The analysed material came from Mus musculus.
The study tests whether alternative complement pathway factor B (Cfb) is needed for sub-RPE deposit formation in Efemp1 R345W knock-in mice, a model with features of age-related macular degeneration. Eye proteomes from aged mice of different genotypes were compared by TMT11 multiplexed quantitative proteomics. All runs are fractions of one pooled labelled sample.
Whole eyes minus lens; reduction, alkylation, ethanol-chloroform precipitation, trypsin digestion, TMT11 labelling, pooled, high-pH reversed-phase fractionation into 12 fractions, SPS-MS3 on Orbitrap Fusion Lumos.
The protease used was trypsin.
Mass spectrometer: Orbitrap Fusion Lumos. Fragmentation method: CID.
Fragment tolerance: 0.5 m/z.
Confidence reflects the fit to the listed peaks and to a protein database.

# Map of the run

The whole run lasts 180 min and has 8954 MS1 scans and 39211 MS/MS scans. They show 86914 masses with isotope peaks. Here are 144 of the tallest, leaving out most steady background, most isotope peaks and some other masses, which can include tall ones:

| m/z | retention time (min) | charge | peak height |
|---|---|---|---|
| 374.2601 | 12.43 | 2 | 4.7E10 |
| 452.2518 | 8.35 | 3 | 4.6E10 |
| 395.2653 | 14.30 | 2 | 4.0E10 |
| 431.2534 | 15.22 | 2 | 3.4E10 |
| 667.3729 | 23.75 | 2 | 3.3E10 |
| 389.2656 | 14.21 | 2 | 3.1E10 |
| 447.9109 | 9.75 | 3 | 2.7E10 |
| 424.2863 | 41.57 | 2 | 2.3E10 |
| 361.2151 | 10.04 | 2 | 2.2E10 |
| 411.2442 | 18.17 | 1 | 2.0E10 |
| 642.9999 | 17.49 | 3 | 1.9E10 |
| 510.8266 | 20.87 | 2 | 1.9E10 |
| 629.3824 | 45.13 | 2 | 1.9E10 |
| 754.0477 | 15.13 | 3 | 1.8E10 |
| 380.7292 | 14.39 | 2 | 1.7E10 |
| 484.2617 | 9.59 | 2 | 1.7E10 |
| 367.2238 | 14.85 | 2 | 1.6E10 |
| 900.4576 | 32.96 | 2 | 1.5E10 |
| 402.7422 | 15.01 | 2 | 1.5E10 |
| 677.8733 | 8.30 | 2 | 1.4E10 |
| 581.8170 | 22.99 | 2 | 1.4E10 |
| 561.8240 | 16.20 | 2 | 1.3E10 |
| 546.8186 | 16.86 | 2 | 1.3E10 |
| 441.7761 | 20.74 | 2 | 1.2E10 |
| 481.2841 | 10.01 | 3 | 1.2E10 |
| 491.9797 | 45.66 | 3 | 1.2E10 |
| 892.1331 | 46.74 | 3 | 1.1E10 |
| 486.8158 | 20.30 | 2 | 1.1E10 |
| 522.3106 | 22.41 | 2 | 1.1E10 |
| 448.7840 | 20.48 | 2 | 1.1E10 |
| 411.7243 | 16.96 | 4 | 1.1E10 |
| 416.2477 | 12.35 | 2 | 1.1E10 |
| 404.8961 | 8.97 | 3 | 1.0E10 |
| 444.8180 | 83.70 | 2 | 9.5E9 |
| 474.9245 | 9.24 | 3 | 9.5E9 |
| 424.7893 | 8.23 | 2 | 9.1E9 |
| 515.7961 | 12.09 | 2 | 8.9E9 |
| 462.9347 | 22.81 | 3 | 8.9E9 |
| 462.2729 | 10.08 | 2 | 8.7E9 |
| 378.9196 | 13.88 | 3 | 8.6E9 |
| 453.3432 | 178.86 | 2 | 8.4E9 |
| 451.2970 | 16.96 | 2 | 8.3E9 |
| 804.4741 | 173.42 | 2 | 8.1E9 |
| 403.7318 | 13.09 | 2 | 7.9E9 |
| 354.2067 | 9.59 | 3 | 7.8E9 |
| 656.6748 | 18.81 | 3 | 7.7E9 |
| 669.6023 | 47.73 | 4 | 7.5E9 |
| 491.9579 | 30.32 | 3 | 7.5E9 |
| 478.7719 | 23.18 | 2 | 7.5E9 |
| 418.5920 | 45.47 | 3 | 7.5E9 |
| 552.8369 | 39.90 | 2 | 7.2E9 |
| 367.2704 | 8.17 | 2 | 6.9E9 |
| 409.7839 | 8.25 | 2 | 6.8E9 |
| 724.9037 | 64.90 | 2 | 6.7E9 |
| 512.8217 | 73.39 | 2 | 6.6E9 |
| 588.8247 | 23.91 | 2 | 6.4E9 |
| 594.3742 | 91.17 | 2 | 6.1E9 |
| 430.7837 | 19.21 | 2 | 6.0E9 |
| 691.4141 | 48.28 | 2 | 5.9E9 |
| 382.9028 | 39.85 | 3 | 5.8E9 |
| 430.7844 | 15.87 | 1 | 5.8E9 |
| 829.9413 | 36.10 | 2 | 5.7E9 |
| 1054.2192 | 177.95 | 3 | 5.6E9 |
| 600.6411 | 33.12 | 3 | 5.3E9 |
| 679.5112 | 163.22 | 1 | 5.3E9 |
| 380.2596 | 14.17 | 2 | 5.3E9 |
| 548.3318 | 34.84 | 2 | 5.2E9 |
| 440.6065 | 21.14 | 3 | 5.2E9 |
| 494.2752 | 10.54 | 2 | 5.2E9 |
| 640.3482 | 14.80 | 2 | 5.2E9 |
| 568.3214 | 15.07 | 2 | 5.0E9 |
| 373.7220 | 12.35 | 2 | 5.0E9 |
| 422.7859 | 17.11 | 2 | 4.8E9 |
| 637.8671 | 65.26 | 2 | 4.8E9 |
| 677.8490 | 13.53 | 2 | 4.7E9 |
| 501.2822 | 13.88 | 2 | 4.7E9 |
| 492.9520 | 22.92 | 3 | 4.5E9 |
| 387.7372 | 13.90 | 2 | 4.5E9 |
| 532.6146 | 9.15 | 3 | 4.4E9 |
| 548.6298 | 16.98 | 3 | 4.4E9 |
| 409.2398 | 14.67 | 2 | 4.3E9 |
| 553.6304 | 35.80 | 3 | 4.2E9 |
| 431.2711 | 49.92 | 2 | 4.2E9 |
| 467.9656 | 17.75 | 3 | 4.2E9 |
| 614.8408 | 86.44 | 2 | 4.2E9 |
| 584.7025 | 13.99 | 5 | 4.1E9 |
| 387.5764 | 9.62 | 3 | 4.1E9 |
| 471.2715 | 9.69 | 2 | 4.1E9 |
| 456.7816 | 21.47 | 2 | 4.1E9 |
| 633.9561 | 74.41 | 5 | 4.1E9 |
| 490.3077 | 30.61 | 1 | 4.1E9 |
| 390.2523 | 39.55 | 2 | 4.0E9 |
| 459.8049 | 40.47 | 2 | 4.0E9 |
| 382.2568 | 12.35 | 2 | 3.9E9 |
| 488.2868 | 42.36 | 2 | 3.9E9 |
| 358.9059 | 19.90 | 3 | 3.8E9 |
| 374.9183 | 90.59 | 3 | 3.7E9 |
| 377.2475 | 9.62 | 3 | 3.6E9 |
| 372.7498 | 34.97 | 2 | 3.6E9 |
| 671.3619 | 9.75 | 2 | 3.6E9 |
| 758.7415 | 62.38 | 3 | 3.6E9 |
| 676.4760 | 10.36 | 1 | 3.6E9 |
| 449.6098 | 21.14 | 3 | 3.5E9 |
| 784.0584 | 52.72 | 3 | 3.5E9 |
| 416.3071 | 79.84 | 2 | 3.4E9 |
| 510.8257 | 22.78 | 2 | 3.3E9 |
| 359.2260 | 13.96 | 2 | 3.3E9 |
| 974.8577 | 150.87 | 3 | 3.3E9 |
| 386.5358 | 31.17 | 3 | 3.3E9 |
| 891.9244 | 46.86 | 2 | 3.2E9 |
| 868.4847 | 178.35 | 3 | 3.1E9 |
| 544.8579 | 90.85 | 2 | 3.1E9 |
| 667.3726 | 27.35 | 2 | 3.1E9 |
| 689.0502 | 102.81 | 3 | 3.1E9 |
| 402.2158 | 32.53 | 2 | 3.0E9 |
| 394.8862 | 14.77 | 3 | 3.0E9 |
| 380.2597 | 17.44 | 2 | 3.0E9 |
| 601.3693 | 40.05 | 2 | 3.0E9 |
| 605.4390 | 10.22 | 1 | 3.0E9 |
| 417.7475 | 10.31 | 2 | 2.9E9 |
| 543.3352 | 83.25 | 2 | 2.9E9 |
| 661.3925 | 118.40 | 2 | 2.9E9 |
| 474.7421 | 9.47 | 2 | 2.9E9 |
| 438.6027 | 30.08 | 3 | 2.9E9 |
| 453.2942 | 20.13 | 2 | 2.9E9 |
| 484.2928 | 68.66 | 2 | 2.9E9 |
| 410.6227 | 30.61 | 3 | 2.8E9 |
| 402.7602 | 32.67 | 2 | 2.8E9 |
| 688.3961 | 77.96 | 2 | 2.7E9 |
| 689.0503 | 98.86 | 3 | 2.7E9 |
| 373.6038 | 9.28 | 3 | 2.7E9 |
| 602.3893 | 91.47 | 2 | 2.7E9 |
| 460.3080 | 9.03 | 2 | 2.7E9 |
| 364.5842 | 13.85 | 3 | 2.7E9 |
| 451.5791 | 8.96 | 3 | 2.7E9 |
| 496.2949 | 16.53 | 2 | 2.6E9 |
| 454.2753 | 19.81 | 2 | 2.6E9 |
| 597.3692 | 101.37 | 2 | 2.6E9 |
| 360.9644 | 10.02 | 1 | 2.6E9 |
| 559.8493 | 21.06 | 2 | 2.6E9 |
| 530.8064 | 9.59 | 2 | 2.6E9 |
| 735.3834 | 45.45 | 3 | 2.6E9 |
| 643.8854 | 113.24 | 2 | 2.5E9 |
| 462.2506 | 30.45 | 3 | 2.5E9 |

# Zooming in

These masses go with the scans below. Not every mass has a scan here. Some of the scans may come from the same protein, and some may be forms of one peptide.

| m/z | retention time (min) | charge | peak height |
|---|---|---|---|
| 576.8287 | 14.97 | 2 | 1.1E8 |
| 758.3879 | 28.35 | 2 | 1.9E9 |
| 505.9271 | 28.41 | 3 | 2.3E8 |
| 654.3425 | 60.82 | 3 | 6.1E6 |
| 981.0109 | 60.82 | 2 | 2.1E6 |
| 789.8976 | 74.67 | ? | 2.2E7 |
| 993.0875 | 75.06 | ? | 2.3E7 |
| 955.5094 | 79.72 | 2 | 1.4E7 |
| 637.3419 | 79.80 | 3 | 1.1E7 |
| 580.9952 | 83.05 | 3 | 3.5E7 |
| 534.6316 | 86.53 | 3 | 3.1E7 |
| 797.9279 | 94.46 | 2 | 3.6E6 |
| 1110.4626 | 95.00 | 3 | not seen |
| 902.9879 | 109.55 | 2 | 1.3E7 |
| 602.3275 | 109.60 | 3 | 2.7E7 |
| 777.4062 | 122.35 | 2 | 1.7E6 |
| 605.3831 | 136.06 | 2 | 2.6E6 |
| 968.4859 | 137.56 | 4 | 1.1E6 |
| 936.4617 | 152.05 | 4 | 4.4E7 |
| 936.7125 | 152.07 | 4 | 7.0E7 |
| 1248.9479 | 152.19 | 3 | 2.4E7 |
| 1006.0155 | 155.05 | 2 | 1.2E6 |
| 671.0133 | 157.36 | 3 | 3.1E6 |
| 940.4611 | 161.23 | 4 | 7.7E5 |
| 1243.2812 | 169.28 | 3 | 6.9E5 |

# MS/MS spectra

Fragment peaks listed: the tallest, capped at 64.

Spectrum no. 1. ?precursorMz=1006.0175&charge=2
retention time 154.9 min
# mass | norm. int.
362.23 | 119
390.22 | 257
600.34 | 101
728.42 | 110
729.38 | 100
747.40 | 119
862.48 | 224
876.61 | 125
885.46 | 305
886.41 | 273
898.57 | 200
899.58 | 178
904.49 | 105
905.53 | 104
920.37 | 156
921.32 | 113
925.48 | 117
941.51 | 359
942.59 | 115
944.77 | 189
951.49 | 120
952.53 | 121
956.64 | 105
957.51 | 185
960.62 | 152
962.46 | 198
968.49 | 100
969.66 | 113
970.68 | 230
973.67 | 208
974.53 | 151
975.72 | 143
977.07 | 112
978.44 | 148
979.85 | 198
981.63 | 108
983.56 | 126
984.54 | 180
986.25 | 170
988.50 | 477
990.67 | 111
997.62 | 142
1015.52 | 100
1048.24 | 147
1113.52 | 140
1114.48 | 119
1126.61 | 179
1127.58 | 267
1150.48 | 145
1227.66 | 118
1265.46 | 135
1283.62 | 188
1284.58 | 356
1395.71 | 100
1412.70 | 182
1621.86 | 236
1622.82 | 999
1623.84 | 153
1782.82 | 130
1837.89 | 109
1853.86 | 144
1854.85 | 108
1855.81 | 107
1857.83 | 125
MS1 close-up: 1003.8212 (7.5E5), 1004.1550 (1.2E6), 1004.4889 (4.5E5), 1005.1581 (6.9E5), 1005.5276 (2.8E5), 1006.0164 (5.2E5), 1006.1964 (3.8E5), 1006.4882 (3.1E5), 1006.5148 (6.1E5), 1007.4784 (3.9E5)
Top candidate: [TMT6plex]-C[Carbamidomethyl]PIQGLVEGQSYQFR (confidence 0.90)
From: Myomesin-3 (Myom3, A2ABU4)
Ions assigned: 362.23 a1 | 390.22 b1 | 600.34 b3 | 728.42 b4 | 885.46 y7 | 898.57 b6 | 997.62 b7 | 1113.52 y9 | 1114.48 y9 isotope | 1126.61 b8 | 1283.62 y11 | 1621.86 y14

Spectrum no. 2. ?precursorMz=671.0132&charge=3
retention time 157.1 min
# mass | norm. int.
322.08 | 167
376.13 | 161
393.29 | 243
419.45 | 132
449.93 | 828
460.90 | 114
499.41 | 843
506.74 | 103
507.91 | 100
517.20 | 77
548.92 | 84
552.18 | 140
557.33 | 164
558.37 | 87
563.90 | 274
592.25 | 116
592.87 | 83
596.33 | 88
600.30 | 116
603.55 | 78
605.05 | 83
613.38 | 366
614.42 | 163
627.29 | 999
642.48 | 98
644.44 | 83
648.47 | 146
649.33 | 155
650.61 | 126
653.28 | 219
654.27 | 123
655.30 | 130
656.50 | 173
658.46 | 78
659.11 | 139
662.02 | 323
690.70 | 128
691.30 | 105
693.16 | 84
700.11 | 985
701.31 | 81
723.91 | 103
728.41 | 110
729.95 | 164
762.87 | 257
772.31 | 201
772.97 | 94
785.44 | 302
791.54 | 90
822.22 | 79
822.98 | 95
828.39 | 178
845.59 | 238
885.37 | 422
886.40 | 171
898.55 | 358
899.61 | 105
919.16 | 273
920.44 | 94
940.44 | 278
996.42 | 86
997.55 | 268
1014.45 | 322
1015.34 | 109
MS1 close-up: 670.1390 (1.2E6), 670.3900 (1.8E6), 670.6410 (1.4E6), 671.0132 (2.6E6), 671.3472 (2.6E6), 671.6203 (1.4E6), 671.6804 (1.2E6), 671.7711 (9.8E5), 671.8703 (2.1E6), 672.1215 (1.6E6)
Same neutral mass as scan 1, in a different charge state, but 2 min later. Shared peaks include that scan's b3, b4, b6, b7 and y7.
Top candidate: [TMT6plex]-C[Carbamidomethyl]PIQGLVEGQSYQFR (confidence 0.99)
From: Myomesin-3 (Myom3, A2ABU4)
Ions assigned: 322.08 y2 | 449.93 b6(2+) | 499.41 b7(2+) | 557.33 y9(2+) | 563.90 b8(2+) | 592.25 b9(2+) | 600.30 b3 | 613.38 y4 | 614.42 y4 isotope | 642.48 y11(2+) | 656.50 b10(2+) | 700.11 b11(2+) | 728.41 b4 | 762.87 y13(2+) | 785.44 b5 | 828.39 y6 | 845.59 b13(2+) | 885.37 y7 | 886.40 y7 isotope | 898.55 b6 | 899.61 b6 isotope | 919.16 b14(2+) | 997.55 b7 | 1014.45 y8 | 1015.34 y8 isotope

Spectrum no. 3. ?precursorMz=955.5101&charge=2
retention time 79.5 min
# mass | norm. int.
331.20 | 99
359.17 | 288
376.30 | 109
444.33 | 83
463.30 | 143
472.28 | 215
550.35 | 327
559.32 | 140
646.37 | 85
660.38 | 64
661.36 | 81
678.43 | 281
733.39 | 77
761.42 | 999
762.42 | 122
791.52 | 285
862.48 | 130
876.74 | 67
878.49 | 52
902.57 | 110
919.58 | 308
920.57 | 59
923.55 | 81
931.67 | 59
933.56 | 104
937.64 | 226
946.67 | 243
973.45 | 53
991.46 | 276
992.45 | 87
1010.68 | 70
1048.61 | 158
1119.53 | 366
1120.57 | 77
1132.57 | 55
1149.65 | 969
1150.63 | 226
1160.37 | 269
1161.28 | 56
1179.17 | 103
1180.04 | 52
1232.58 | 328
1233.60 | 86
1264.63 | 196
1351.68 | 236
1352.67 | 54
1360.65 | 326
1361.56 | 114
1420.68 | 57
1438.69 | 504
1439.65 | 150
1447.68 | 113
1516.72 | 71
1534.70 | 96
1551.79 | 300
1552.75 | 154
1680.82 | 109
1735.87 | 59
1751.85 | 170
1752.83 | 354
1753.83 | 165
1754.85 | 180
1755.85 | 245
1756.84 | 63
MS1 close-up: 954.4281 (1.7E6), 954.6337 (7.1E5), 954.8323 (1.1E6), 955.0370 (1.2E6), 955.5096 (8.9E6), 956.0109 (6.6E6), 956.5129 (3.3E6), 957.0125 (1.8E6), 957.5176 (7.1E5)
Top candidate: [TMT6plex]-EISSN[Deamidated]TEQLQSSK[TMT6plex] (confidence 0.99)
From: Keratin, type I cytoskeletal 12 (Krt12, Q64291) (or a close relative)
Ions assigned: 331.20 a1 | 359.17 b1 | 376.30 y1 | 444.33 a2 | 463.30 y2 | 472.28 b2 | 550.35 y3 | 559.32 b3 | 646.37 b4 | 660.38 y4-H2O | 661.36 y4-NH3 | 678.43 y4 | 733.39 a5 | 761.42 b5 | 762.42 b5 isotope | 791.52 y5 | 862.48 b6 | 902.57 y6-NH3 | 919.58 y6 | 920.57 y6 isotope | 946.67 parent-H2O(2+) | 973.45 b7-H2O | 991.46 b7 | 992.45 b7 isotope | 1048.61 y7 | 1119.53 b8 | 1120.57 b8 isotope | 1132.57 y8-NH3 | 1149.65 y8 | 1150.63 y8 isotope | 1232.58 b9 | 1233.60 b9 isotope | 1264.63 y9 | 1351.68 y10 | 1352.67 y10 isotope | 1360.65 b10 | 1361.56 b10 isotope | 1420.68 y11-H2O | 1438.69 y11 | 1439.65 y11 isotope | 1447.68 b11 | 1516.72 b12-H2O | 1534.70 b12 | 1551.79 y12 | 1552.75 y12 isotope

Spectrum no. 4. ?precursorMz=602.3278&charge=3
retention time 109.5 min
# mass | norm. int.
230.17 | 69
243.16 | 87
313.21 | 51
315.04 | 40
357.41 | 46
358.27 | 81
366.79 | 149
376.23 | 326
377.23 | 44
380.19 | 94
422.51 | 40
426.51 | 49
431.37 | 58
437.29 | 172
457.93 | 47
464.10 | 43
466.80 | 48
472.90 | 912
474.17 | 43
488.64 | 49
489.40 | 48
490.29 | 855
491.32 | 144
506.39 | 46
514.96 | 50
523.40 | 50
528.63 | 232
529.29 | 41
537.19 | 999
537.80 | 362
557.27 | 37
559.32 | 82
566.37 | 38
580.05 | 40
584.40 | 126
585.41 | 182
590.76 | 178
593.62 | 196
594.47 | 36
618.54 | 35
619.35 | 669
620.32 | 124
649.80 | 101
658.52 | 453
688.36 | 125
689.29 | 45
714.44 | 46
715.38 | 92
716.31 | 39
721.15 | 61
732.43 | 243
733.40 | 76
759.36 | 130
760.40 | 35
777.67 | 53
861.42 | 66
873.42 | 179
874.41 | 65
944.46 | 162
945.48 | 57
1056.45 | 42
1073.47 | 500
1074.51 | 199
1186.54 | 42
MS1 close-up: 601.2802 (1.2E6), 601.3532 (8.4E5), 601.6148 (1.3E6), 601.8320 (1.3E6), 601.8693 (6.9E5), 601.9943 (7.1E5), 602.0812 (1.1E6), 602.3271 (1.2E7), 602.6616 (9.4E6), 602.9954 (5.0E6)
Top candidate: [TMT6plex]-SLEEANAELENK[TMT6plex] (confidence 0.99)
From: Keratin, type I cytoskeletal 12 (Krt12, Q64291) (or a close relative)
Ions assigned: 358.27 y1-H2O | 366.79 y4(2+) | 376.23 y1 | 377.23 y1 isotope | 380.19 b5(2+) | 431.37 y5(2+) | 437.29 b6(2+) | 466.80 y6(2+) | 472.90 b7(2+) | 490.29 y2 | 491.32 y2 isotope | 537.19 b8(2+) | 559.32 b3 or y8(2+) | 593.62 b9(2+) | 619.35 y3 | 620.32 y3 isotope | 649.80 b10-H2O(2+) or b10-NH3(2+) | 658.52 b10(2+) | 688.36 b4 or y10(2+) | 714.44 y4-H2O | 715.38 b11(2+) or y4-NH3 | 732.43 y4 | 733.40 y4 isotope | 759.36 b5 | 760.40 b5 isotope | 861.42 y5 | 873.42 b6 | 874.41 b6 isotope | 944.46 b7 | 945.48 b7 isotope | 1056.45 b8-NH3 | 1073.47 b8 | 1074.51 b8 isotope | 1186.54 b9

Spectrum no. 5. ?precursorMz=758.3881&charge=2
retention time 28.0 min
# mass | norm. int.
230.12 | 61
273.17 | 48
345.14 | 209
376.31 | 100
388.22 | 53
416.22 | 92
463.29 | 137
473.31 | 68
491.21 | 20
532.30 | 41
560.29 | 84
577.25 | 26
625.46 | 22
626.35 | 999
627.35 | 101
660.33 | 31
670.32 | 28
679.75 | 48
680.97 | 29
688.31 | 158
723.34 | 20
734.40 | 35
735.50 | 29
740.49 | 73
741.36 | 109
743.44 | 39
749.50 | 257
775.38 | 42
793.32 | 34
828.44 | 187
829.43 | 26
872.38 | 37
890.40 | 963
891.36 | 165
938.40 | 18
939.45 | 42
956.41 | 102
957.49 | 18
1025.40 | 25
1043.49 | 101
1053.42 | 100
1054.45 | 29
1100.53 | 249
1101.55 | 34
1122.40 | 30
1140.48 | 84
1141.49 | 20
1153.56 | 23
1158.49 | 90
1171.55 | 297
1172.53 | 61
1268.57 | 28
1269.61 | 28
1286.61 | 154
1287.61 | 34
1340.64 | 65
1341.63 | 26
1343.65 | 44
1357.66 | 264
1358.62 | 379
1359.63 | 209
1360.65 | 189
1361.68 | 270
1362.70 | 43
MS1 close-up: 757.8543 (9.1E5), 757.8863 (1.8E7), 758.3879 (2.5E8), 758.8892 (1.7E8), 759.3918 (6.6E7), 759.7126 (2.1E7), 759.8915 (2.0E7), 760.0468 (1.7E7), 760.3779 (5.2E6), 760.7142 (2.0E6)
Top candidate: [TMT6plex]-DAGSQSDYSK[TMT6plex] (confidence 0.99)
From: Keratin, type I cytoskeletal 12 (Krt12, Q64291) (or a close relative)
Ions assigned: 345.14 b1 | 376.31 y1 | 388.22 a2 | 416.22 b2 | 463.29 y2 | 473.31 b3 | 532.30 a4 | 560.29 b4 | 626.35 y3 | 627.35 y3 isotope | 660.33 a5 | 670.32 b5-H2O | 688.31 b5 | 723.34 y4-H2O | 741.36 y4 | 749.50 parent-H2O(2+) | 775.38 b6 | 828.44 y5 | 829.43 y5 isotope | 872.38 b7-H2O | 890.40 b7 | 891.36 b7 isotope | 938.40 y6-H2O | 939.45 y6-NH3 | 956.41 y6 | 957.49 y6 isotope | 1043.49 y7 | 1053.42 b8 | 1054.45 b8 isotope | 1100.53 y8 | 1101.55 y8 isotope | 1122.40 b9-H2O | 1140.48 b9 | 1141.49 b9 isotope | 1153.56 y9-H2O | 1171.55 y9 | 1172.53 y9 isotope

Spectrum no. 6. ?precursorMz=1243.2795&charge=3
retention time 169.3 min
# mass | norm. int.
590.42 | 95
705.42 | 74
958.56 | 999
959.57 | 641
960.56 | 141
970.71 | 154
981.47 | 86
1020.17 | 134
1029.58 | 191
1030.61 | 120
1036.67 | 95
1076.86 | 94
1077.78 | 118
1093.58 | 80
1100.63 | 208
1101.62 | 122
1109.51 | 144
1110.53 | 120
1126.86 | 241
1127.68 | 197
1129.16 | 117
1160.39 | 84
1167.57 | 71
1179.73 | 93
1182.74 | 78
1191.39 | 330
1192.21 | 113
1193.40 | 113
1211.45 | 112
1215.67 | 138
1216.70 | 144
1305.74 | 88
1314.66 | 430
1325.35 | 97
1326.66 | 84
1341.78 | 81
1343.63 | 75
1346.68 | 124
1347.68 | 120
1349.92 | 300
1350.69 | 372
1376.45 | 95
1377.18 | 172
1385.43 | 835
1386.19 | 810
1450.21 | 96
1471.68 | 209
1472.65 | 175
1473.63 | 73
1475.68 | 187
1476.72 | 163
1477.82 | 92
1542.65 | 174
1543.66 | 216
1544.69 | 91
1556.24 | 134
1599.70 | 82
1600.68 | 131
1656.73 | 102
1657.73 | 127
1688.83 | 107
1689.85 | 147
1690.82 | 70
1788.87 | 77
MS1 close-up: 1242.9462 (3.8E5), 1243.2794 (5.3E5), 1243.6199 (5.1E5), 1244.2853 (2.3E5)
Top candidate: [TMT6plex]-NHEEELQSFQAGGPGEVN[Deamidated]VEMDAAPGVDLTK[TMT6plex] (confidence 0.80); alternatively another sequence or form (confidence 0.20)
From: Keratin, type I cytoskeletal 12 (Krt12, Q64291) (or a close relative), if the peptide is right
Ions assigned: 590.42 y3 | 705.42 y4 | 958.56 y7 | 970.71 b16(2+) | 981.47 b6 | 1020.17 b17(2+) | 1029.58 y8 | 1030.61 y8 isotope | 1036.67 y18(2+) | 1077.78 b18(2+) | 1093.58 y20(2+) | 1100.63 y9 | 1101.62 y9 isotope | 1109.51 b7 | 1110.53 b7 isotope | 1129.16 y21(2+) or y30(3+) | 1182.74 b20-H2O(2+) | 1191.39 b20(2+) | 1193.40 y22(2+) | 1215.67 y10 | 1305.74 b22-H2O(2+) | 1314.66 b22(2+) | 1326.66 b9-NH3 | 1343.63 b9 | 1346.68 y11 | 1347.68 y11 isotope | 1349.92 b23(2+) | 1385.43 b24(2+) | 1471.68 b10 | 1472.65 b10 isotope | 1475.68 y12 | 1476.72 y12 isotope | 1542.65 b11 | 1599.70 b12 | 1656.73 b13 | 1657.73 b13 isotope | 1689.85 y14 | 1690.82 y14 isotope | 1788.87 y15

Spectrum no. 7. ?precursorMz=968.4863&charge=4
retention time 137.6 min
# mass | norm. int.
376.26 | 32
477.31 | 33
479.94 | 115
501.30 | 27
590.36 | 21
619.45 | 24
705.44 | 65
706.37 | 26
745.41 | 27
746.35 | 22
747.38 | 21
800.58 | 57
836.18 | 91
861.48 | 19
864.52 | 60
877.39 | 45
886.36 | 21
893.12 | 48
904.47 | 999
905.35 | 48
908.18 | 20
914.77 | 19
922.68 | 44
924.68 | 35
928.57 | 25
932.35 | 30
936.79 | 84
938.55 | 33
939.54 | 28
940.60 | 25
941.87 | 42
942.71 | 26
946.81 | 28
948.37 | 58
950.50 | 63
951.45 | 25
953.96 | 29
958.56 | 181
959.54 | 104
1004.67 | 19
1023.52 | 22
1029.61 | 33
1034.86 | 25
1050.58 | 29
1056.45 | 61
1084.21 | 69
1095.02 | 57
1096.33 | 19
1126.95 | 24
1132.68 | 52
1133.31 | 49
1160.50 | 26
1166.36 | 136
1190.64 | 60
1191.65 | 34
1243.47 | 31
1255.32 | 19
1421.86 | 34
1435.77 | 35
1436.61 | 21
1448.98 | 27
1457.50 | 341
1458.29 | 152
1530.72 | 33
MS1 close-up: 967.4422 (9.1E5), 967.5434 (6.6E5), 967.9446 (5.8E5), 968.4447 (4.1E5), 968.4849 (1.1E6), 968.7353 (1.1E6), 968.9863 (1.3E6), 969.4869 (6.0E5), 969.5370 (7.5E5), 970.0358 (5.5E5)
Top candidate: K[TMT6plex]NHEEELQSFQAGGPGEVNVEM[Oxidation]DAAPGVDLTK[TMT6plex] (confidence 0.65); alternatively [TMT6plex]-KNHEEELQSFQAGGPGEVNVEM[Oxidation]DAAPGVDLTK[TMT6plex] (confidence 0.30)
From: Keratin, type I cytoskeletal 12 (Krt12, Q64291) (or a close relative)
Ions assigned (first sequence): 376.26 y1 | 477.31 y2 | 479.94 y7(2+) | 590.36 y3 | 619.45 b8(2+) | 705.44 y4 | 706.37 y4 isotope | 800.58 b11(2+) | 836.18 b12(2+) | 861.48 y6 | 864.52 b13(2+) | 893.12 b14(2+) | 958.56 y7 | 959.54 y7 isotope | 1029.61 y8 | 1084.21 b18(2+) | 1190.64 b20(2+) | 1421.86 b24(2+) | 1457.50 b25(2+)

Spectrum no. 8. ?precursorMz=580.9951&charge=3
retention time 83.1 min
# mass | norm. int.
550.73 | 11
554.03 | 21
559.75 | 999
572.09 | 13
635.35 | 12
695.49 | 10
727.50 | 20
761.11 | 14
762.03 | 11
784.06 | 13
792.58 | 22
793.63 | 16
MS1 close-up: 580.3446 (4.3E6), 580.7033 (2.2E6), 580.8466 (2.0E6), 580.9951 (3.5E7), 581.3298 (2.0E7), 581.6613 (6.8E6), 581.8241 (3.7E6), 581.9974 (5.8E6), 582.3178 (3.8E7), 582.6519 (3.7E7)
Top candidate: [TMT6plex]-M[Oxidation]K[TMT6plex]YENELALR (confidence 0.90)
From: Keratin, type I cytoskeletal 12 (Krt12, Q64291) (or a close relative)
Ions assigned: none made

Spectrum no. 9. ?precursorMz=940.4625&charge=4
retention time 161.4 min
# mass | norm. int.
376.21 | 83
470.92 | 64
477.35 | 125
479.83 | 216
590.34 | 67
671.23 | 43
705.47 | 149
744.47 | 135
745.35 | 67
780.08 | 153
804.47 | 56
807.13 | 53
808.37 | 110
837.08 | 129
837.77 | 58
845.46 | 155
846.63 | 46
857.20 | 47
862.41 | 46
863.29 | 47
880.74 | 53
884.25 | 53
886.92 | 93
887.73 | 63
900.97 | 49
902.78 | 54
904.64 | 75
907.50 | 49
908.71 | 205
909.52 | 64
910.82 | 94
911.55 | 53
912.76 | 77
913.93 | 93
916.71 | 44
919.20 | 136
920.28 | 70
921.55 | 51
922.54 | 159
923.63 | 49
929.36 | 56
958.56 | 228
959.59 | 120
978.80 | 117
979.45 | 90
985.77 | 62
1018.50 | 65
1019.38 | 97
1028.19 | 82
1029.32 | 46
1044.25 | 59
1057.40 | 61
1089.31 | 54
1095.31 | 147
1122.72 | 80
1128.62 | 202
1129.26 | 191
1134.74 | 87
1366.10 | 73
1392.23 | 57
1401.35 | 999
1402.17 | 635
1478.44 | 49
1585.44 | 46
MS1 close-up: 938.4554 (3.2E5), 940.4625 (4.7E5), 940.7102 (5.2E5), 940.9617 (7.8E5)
Top candidate: [TMT6plex]-NH[Oxidation]EEELQSFQAGGPGEVNVEM[Oxidation]DAAPGVDLTK[TMT6plex] (confidence 0.55); alternatively [TMT6plex]-NH[Oxidation]EEELQSFQAGGP[Oxidation]GEVNVEMDAAPGVDLTK[TMT6plex] (confidence 0.10); alternatively another sequence or form (confidence 0.35)
From: Keratin, type I cytoskeletal 12 (Krt12, Q64291) (or a close relative), if the peptide is right
Ions assigned (first sequence): 376.21 y1 | 477.35 y2 | 479.83 y7(2+) | 590.34 y3 | 705.47 y4 | 744.47 b10(2+) | 780.08 b11(2+) | 804.47 y5 | 808.37 b12(2+) | 837.08 b13(2+) | 884.25 b5 | 902.78 y15(2+) | 913.93 b15(2+) | 958.56 y7 | 959.59 y7 isotope | 978.80 b16(2+) | 979.45 b6-H2O | 1019.38 b17-H2O(2+) or b17-NH3(2+) | 1028.19 b17(2+) | 1044.25 y18(2+) | 1134.74 b19(2+) | 1392.23 b24-H2O(2+) | 1401.35 b24(2+) | 1478.44 b26(2+) | 1585.44 b28(2+)

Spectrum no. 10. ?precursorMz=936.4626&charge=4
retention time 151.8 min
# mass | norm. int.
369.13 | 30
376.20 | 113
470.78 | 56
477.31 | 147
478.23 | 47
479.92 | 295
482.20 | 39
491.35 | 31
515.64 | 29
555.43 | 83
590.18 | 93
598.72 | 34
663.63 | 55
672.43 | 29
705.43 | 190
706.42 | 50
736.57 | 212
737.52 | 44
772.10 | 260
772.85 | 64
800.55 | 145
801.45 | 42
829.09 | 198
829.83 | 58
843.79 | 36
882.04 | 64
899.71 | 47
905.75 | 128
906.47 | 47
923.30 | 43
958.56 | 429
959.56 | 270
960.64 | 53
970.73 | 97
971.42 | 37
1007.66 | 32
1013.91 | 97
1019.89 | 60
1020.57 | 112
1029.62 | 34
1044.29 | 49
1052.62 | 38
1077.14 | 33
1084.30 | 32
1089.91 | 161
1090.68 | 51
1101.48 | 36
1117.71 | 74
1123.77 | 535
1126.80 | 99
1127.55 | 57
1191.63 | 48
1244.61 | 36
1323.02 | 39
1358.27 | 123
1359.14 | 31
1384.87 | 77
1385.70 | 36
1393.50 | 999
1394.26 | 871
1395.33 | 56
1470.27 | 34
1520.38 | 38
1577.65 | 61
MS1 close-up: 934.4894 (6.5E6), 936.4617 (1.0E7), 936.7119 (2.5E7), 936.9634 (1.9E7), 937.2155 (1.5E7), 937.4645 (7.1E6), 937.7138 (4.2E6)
Top candidate: [TMT6plex]-NHEEELQSFQAGGPGEVNVEM[Oxidation]DAAPGVDLTK[TMT6plex] (confidence 0.99)
From: Keratin, type I cytoskeletal 12 (Krt12, Q64291) (or a close relative)
Ions assigned: 376.20 y1 | 477.31 y2 | 478.23 y2 isotope | 479.92 y7(2+) | 491.35 b6(2+) | 555.43 b7(2+) | 672.43 b9(2+) | 705.43 y4 | 706.42 y4 isotope | 736.57 b10(2+) | 772.10 b11(2+) | 800.55 b12(2+) | 829.09 b13(2+) | 905.75 b15(2+) | 958.56 y7 | 959.56 y7 isotope | 970.73 b16(2+) | 1019.89 b17(2+) | 1029.62 y8 | 1077.14 b18(2+) | 1126.80 b19(2+) | 1393.50 b24(2+) | 1470.27 b26(2+)

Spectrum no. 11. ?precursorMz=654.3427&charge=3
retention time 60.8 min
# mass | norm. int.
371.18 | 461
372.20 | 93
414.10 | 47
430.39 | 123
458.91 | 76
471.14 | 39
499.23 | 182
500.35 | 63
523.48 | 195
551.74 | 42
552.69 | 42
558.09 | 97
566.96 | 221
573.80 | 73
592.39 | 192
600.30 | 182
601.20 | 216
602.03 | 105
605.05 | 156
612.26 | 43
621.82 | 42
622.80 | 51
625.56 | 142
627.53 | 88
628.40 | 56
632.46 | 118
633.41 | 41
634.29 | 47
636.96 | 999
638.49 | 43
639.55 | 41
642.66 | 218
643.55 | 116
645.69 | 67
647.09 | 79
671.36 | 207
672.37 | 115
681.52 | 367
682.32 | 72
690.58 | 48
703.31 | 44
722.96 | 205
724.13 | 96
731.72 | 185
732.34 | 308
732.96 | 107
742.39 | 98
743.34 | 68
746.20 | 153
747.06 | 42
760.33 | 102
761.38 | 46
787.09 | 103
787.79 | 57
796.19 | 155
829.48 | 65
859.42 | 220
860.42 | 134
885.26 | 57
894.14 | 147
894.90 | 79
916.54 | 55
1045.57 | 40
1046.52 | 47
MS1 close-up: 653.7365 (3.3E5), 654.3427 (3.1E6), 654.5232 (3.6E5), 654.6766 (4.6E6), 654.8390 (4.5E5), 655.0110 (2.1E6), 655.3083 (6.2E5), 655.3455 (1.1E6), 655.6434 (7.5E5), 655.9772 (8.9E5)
Top candidate: [TMT6plex]-SVSEAGVGESSAATQPVR (confidence 0.99)
From: Myomesin-3 (Myom3, A2ABU4)
Ions assigned: 371.18 y3 | 372.20 y3 isotope | 499.23 y4 | 500.35 y4 isotope | 523.48 y10(2+) or b9(2+) | 551.74 y11(2+) | 566.96 b10(2+) | 592.39 y12-H2O(2+) | 600.30 y5 | 601.20 y12(2+) or b11-H2O(2+) | 636.96 b12-H2O(2+) | 671.36 y6 | 672.37 y6 isotope | 681.52 b13(2+) | 703.31 b5 | 722.96 b14-H2O(2+) | 732.34 b14(2+) | 742.39 y7 | 760.33 b6 | 761.38 b6 isotope | 787.09 b15-H2O(2+) | 796.19 b15(2+) | 829.48 y8 | 859.42 b7 | 860.42 b7 isotope | 894.14 b17(2+)

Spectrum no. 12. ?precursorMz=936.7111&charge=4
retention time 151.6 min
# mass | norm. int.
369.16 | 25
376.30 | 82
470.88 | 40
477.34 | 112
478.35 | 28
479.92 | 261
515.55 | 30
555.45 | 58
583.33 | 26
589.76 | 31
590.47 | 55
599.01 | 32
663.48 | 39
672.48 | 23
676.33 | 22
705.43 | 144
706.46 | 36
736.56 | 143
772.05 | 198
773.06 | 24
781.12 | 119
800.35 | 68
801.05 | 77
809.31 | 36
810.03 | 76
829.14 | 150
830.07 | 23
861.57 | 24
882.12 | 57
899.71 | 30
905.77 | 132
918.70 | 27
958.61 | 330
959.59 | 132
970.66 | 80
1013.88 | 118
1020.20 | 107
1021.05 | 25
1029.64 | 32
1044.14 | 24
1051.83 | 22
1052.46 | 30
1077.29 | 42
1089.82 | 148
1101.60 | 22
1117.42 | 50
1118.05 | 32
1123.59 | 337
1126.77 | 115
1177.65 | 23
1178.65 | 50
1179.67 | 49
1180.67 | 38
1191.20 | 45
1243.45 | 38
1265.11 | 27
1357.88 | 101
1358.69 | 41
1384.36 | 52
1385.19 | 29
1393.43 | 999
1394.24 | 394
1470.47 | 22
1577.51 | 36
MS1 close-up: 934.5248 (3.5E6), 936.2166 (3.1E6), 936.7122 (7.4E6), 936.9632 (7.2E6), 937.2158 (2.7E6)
Top candidate: [TMT6plex]-NHEEELQSFQAGGPGEVNVEM[Oxidation]DAAPGVDLTK[TMT6plex] via the M+1 peak (confidence 0.65); alternatively [TMT6plex]-NHEEELQSFQAGGPGEVN[Deamidated]VEM[Oxidation]DAAPGVDLTK[TMT6plex] (confidence 0.20); alternatively another sequence or form (confidence 0.15)
From: Keratin, type I cytoskeletal 12 (Krt12, Q64291) (or a close relative)
Ions assigned (first sequence): 376.30 y1 | 477.34 y2 | 478.35 y2 isotope | 479.92 y7(2+) | 515.55 y8(2+) | 555.45 b7(2+) | 590.47 y3 | 599.01 b8(2+) | 672.48 b9(2+) | 705.43 y4 | 706.46 y4 isotope | 736.56 b10(2+) | 772.05 b11(2+) | 800.35 b12(2+) | 829.14 b13(2+) | 861.57 y6 | 905.77 b15(2+) | 958.61 y7 | 959.59 y7 isotope | 970.66 b16(2+) | 1020.20 b17(2+) | 1029.64 y8 | 1044.14 y18(2+) | 1077.29 b18(2+) | 1126.77 b19(2+) | 1178.65 b8-H2O | 1191.20 b20(2+) | 1357.88 b23(2+) | 1393.43 b24(2+) | 1470.47 b26(2+) | 1577.51 b28(2+)

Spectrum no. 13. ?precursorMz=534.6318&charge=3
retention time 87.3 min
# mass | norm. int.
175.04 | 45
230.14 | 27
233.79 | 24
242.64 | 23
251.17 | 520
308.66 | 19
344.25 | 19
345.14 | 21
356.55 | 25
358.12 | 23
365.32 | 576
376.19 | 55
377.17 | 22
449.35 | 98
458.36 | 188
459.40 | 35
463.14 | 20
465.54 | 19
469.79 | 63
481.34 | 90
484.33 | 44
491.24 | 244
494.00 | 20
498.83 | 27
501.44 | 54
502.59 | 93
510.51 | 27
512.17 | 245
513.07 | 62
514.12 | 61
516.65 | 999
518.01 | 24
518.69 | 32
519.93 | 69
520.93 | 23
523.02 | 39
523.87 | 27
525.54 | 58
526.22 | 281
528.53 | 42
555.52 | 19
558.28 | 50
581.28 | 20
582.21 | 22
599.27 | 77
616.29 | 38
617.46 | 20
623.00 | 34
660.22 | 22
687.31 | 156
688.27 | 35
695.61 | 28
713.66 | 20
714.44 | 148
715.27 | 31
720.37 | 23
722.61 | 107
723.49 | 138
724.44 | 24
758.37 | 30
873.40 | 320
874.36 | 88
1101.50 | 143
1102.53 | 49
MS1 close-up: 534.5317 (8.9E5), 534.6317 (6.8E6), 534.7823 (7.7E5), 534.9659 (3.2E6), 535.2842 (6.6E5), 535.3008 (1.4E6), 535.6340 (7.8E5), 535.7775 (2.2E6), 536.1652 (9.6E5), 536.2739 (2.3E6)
Top candidate: [TMT6plex]-QTVEADIN[Deamidated]GLRR (confidence 0.99)
From: Keratin, type I cytoskeletal 12 (Krt12, Q64291) (or a close relative)
Ions assigned: 175.04 y1 | 251.17 y4(2+) | 358.12 b1 | 365.32 y6(2+) | 449.35 y8-H2O(2+) | 458.36 y8(2+) | 501.44 y4 | 523.02 y9(2+) | 558.28 b3 | 599.27 y5-NH3 | 616.29 y5 | 617.46 y5 isotope | 623.00 y11(2+) | 687.31 b4 | 688.27 b4 isotope | 714.44 b11(2+) | 758.37 b5 | 873.40 b6 | 874.36 b6 isotope | 1101.50 b8 | 1102.53 b8 isotope

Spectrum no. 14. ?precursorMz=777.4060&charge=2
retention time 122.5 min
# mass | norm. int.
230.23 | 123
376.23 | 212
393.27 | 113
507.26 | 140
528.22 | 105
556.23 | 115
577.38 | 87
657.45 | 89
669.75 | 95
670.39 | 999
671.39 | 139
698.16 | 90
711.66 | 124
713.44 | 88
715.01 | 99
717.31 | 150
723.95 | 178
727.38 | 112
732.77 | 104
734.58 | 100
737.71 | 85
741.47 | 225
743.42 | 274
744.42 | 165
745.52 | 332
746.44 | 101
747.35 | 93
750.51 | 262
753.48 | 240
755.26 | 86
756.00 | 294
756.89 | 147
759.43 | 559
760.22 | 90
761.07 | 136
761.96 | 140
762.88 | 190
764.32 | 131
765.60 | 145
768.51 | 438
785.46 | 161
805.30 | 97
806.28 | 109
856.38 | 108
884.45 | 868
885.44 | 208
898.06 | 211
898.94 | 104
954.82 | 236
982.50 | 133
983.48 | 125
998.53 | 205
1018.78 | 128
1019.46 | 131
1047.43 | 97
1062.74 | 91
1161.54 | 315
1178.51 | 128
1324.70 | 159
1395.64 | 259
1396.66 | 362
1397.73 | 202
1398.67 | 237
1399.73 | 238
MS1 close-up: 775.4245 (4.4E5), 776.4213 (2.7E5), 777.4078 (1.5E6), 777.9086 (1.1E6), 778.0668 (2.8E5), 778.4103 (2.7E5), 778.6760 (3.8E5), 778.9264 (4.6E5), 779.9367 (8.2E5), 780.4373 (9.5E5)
Top candidate: [TMT6plex]-YYNVDYMK[TMT6plex] (confidence 0.99)
From: Myomesin-3 (Myom3, A2ABU4)
Ions assigned: 376.23 y1 | 393.27 b1 | 507.26 y2 | 528.22 a2 | 556.23 b2 | 670.39 y3 or b3 | 741.47 a4 | 768.51 parent-H2O(2+) | 785.46 y4 | 884.45 y5 | 885.44 y5 isotope | 998.53 y6 | 1047.43 b6 | 1161.54 y7 | 1178.51 b7

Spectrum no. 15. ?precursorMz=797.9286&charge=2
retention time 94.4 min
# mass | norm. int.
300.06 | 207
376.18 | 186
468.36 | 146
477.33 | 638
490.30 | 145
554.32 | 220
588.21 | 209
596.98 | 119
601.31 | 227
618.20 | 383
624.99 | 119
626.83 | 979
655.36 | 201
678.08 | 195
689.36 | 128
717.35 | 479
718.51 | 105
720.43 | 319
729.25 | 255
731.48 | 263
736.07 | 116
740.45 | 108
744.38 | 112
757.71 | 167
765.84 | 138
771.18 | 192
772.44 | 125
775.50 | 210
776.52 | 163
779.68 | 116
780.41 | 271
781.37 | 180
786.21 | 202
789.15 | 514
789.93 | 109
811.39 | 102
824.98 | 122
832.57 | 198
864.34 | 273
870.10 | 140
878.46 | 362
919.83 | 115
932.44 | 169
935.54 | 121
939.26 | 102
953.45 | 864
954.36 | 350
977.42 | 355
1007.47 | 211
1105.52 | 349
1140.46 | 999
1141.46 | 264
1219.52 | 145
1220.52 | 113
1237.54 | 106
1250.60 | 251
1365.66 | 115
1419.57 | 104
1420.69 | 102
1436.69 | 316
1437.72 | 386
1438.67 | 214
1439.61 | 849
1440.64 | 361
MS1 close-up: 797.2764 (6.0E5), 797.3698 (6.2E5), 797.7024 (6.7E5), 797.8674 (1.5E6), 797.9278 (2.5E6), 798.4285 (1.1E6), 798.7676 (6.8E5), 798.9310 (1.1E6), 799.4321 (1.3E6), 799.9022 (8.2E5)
Top candidate: [TMT6plex]-DNEEFLQNK[TMT6plex] (confidence 0.99)
From: ESF1 homolog (Esf1, Q3V1V3)
Ions assigned: 376.18 y1 | 490.30 y2 | 588.21 b3 | 601.31 y3-NH3 | 618.20 y3 | 717.35 b4 | 718.51 b4 isotope | 731.48 y4 | 789.15 parent-H2O(2+) | 864.34 b5 | 878.46 y5 | 977.42 b6 | 1007.47 y6 | 1105.52 b7 | 1219.52 b8 | 1220.52 b8 isotope | 1250.60 y8

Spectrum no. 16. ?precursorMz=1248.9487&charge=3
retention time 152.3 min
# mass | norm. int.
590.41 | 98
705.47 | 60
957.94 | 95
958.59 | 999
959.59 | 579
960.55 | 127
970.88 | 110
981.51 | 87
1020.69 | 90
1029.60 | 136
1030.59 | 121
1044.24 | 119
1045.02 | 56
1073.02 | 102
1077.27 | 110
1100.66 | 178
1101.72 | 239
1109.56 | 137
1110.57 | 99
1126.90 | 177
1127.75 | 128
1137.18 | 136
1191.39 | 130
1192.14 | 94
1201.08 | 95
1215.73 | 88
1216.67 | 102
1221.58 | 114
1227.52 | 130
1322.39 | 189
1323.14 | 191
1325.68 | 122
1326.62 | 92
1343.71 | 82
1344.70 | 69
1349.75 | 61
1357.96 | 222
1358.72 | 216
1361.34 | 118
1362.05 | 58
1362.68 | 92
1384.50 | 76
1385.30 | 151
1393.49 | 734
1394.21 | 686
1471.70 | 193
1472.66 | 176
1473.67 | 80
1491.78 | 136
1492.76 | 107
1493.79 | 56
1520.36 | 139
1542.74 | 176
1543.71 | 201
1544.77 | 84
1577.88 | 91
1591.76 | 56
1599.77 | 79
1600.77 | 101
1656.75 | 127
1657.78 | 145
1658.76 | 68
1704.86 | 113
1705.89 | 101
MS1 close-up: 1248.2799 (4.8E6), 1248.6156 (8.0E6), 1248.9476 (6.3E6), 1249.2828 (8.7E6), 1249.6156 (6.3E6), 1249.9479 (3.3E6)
Top candidate: [TMT6plex]-NHEEELQSFQAGGPGEVN[Deamidated]VEM[Oxidation]DAAPGVDLTK[TMT6plex] via the M+1 peak (confidence 0.40); alternatively [TMT6plex]-NHEEELQSFQ[Deamidated]AGGPGEVNVEM[Oxidation]DAAPGVDLTK[TMT6plex] via the M+1 peak (confidence 0.25); alternatively [TMT6plex]-NHEEELQSFQAGGPGEVNVEM[Oxidation]DAAPGVDLTK[TMT6plex] via the M+2 peak (confidence 0.15); alternatively another sequence or form (confidence 0.20)
From: Keratin, type I cytoskeletal 12 (Krt12, Q64291) (or a close relative), if the peptide is right
Ions assigned (first sequence): 590.41 y3 | 705.47 y4 | 958.59 y7 | 959.59 y7 isotope | 981.51 b6 | 1029.60 y8 | 1073.02 y19(2+) | 1100.66 y9 | 1101.72 y20(2+) | 1109.56 b7 | 1110.57 b7 isotope | 1126.90 b19(2+) | 1137.18 y21(2+) | 1201.08 y22(2+) | 1215.73 y10 | 1325.68 b9-H2O | 1343.71 b9 | 1362.68 y11 | 1384.50 b24-H2O(2+) | 1393.49 b24(2+) | 1471.70 b10 | 1472.66 b10 isotope | 1491.78 y12 | 1492.76 y12 isotope | 1520.36 b27(2+) | 1542.74 b11 | 1543.71 b11 isotope | 1577.88 b28(2+) | 1599.77 b12 | 1656.75 b13 | 1657.78 b13 isotope | 1705.89 y14

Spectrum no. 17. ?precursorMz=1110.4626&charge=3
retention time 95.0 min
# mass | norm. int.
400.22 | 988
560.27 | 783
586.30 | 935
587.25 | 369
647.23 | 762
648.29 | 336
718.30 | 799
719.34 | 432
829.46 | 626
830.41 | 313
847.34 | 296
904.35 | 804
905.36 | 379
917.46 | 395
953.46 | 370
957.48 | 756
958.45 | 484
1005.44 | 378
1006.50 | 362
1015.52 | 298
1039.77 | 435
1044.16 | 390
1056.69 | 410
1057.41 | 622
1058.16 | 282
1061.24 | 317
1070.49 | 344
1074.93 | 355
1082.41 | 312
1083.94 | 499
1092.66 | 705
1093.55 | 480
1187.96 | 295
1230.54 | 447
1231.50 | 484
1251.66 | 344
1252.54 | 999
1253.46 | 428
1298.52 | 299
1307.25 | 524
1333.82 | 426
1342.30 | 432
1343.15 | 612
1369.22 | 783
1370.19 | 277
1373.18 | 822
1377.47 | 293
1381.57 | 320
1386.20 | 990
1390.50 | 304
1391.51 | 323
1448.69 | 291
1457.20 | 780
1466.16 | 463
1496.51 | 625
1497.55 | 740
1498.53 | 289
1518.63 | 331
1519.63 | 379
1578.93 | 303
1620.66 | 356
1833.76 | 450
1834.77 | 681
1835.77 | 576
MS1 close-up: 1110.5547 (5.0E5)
Top candidate: [TMT6plex]-C[Carbamidomethyl]PVGWQGDTC[Carbamidomethyl]QTDVDEC[Carbamidomethyl]STGEASC[Carbamidomethyl]PQR (confidence 0.99)
From: Epidermal growth factor-like protein 7 (Egfl7, Q9QXT5)
Ions assigned: 400.22 y3 | 560.27 y4 | 586.30 b3 | 587.25 b3 isotope | 647.23 y5 | 648.29 y5 isotope | 718.30 y6 | 719.34 y6 isotope | 829.46 b5 | 830.41 b5 isotope | 847.34 y7 | 904.35 y8 | 905.36 y8 isotope | 917.46 b14(2+) | 957.48 b6 | 958.45 b6 isotope | 1005.44 y9 | 1039.77 b16(2+) | 1230.54 b9 | 1252.54 y11 | 1253.46 y11 isotope | 1342.30 b22(2+) | 1381.57 y12 | 1390.50 b10 | 1391.51 b10 isotope | 1496.51 y13 | 1518.63 b11 | 1519.63 b11 isotope | 1833.76 b14

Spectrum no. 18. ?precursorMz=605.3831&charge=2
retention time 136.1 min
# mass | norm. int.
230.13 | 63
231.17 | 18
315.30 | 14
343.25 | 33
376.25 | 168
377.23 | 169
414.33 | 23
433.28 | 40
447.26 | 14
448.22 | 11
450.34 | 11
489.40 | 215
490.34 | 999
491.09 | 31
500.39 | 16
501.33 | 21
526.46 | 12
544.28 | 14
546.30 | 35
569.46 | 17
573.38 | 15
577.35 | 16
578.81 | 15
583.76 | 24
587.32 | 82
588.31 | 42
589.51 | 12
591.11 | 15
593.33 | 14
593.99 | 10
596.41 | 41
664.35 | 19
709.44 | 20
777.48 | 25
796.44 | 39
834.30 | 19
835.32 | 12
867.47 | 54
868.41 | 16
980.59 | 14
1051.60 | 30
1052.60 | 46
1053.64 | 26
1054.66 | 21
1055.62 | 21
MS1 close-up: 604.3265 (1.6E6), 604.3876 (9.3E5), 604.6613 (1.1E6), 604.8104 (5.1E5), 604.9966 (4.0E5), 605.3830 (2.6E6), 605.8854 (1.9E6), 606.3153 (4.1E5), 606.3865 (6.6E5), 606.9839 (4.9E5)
Top candidate: [TMT6plex]-LASYLGK[TMT6plex] (confidence 0.99)
From: Keratin, type I cytoskeletal 12 (Krt12, Q64291) (or a close relative)
Ions assigned: 343.25 b1 | 376.25 y1 | 414.33 b2 | 433.28 y2 | 501.33 b3 | 546.30 y3 | 596.41 parent-H2O(2+) | 664.35 b4 | 709.44 y4 | 777.48 b5 | 796.44 y5 | 867.47 y6 | 868.41 y6 isotope

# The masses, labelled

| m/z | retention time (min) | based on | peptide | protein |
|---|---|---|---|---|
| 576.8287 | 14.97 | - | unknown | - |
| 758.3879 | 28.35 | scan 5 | [TMT6plex]-DAGSQSDYSK[TMT6plex] | Krt12 (or a close relative) |
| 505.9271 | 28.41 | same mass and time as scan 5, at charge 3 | [TMT6plex]-DAGSQSDYSK[TMT6plex] | Krt12 (or a close relative) |
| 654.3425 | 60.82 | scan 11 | [TMT6plex]-SVSEAGVGESSAATQPVR | Myom3 |
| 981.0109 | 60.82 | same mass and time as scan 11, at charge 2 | [TMT6plex]-SVSEAGVGESSAATQPVR | Myom3 |
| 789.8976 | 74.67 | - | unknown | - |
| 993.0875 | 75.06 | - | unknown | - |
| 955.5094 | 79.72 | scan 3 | [TMT6plex]-EISSN[Deamidated]TEQLQSSK[TMT6plex] | Krt12 (or a close relative) |
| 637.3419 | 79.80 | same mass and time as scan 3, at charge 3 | [TMT6plex]-EISSN[Deamidated]TEQLQSSK[TMT6plex] | Krt12 (or a close relative) |
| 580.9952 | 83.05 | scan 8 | [TMT6plex]-M[Oxidation]K[TMT6plex]YENELALR | Krt12 (or a close relative) |
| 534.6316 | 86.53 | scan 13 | [TMT6plex]-QTVEADIN[Deamidated]GLRR | Krt12 (or a close relative) |
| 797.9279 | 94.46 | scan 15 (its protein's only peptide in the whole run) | [TMT6plex]-DNEEFLQNK[TMT6plex] | Esf1 (rests on one peptide) |
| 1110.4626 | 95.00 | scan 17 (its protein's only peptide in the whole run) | [TMT6plex]-C[Carbamidomethyl]PVGWQGDTC[Carbamidomethyl]QTDVDEC[Carbamidomethyl]STGEASC[Carbamidomethyl]PQR | Egfl7 (rests on one peptide) |
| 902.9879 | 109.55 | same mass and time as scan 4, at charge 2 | [TMT6plex]-SLEEANAELENK[TMT6plex] | Krt12 (or a close relative) |
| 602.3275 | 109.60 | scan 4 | [TMT6plex]-SLEEANAELENK[TMT6plex] | Krt12 (or a close relative) |
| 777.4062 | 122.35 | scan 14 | [TMT6plex]-YYNVDYMK[TMT6plex] | Myom3 |
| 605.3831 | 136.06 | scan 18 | [TMT6plex]-LASYLGK[TMT6plex] | Krt12 (or a close relative) |
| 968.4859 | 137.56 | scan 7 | K[TMT6plex]NHEEELQSFQAGGPGEVNVEM[Oxidation]DAAPGVDLTK[TMT6plex] (site uncertain) | Krt12 (or a close relative) |
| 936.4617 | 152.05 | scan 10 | [TMT6plex]-NHEEELQSFQAGGPGEVNVEM[Oxidation]DAAPGVDLTK[TMT6plex] | Krt12 (or a close relative) |
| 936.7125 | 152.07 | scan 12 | [TMT6plex]-NHEEELQSFQAGGPGEVNVEM[Oxidation]DAAPGVDLTK[TMT6plex] via the M+1 peak (uncertain) | Krt12 (or a close relative) |
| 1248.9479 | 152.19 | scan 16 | [TMT6plex]-NHEEELQSFQAGGPGEVN[Deamidated]VEM[Oxidation]DAAPGVDLTK[TMT6plex] via the M+1 peak (only a guess) | Krt12 (or a close relative), if the peptide is right |
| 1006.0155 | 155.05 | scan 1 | [TMT6plex]-C[Carbamidomethyl]PIQGLVEGQSYQFR | Myom3 |
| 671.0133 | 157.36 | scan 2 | [TMT6plex]-C[Carbamidomethyl]PIQGLVEGQSYQFR | Myom3 |
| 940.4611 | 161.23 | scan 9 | [TMT6plex]-NH[Oxidation]EEELQSFQAGGPGEVNVEM[Oxidation]DAAPGVDLTK[TMT6plex] (uncertain) | Krt12 (or a close relative), if the peptide is right |
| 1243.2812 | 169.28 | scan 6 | [TMT6plex]-NHEEELQSFQAGGPGEVN[Deamidated]VEMDAAPGVDLTK[TMT6plex] (uncertain) | Krt12 (or a close relative), if the peptide is right |

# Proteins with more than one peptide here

- Scans 1, 2, 11 and 14: 3 peptides of Myomesin-3 (Myom3, A2ABU4). These scans cover residues 433-447, 677-694 and 1246-1253 of its 1439 residues.
- Scans 3, 4, 5, 7, 8, 10, 12, 13 and 18: 8 peptides of Keratin, type I cytoskeletal 12 (Krt12, Q64291). These scans cover residues 130-136, 139-150, 162-171, 209-230, 258-289 and 323-335 of its 487 residues. Scans 6, 9 and 16 may belong here too.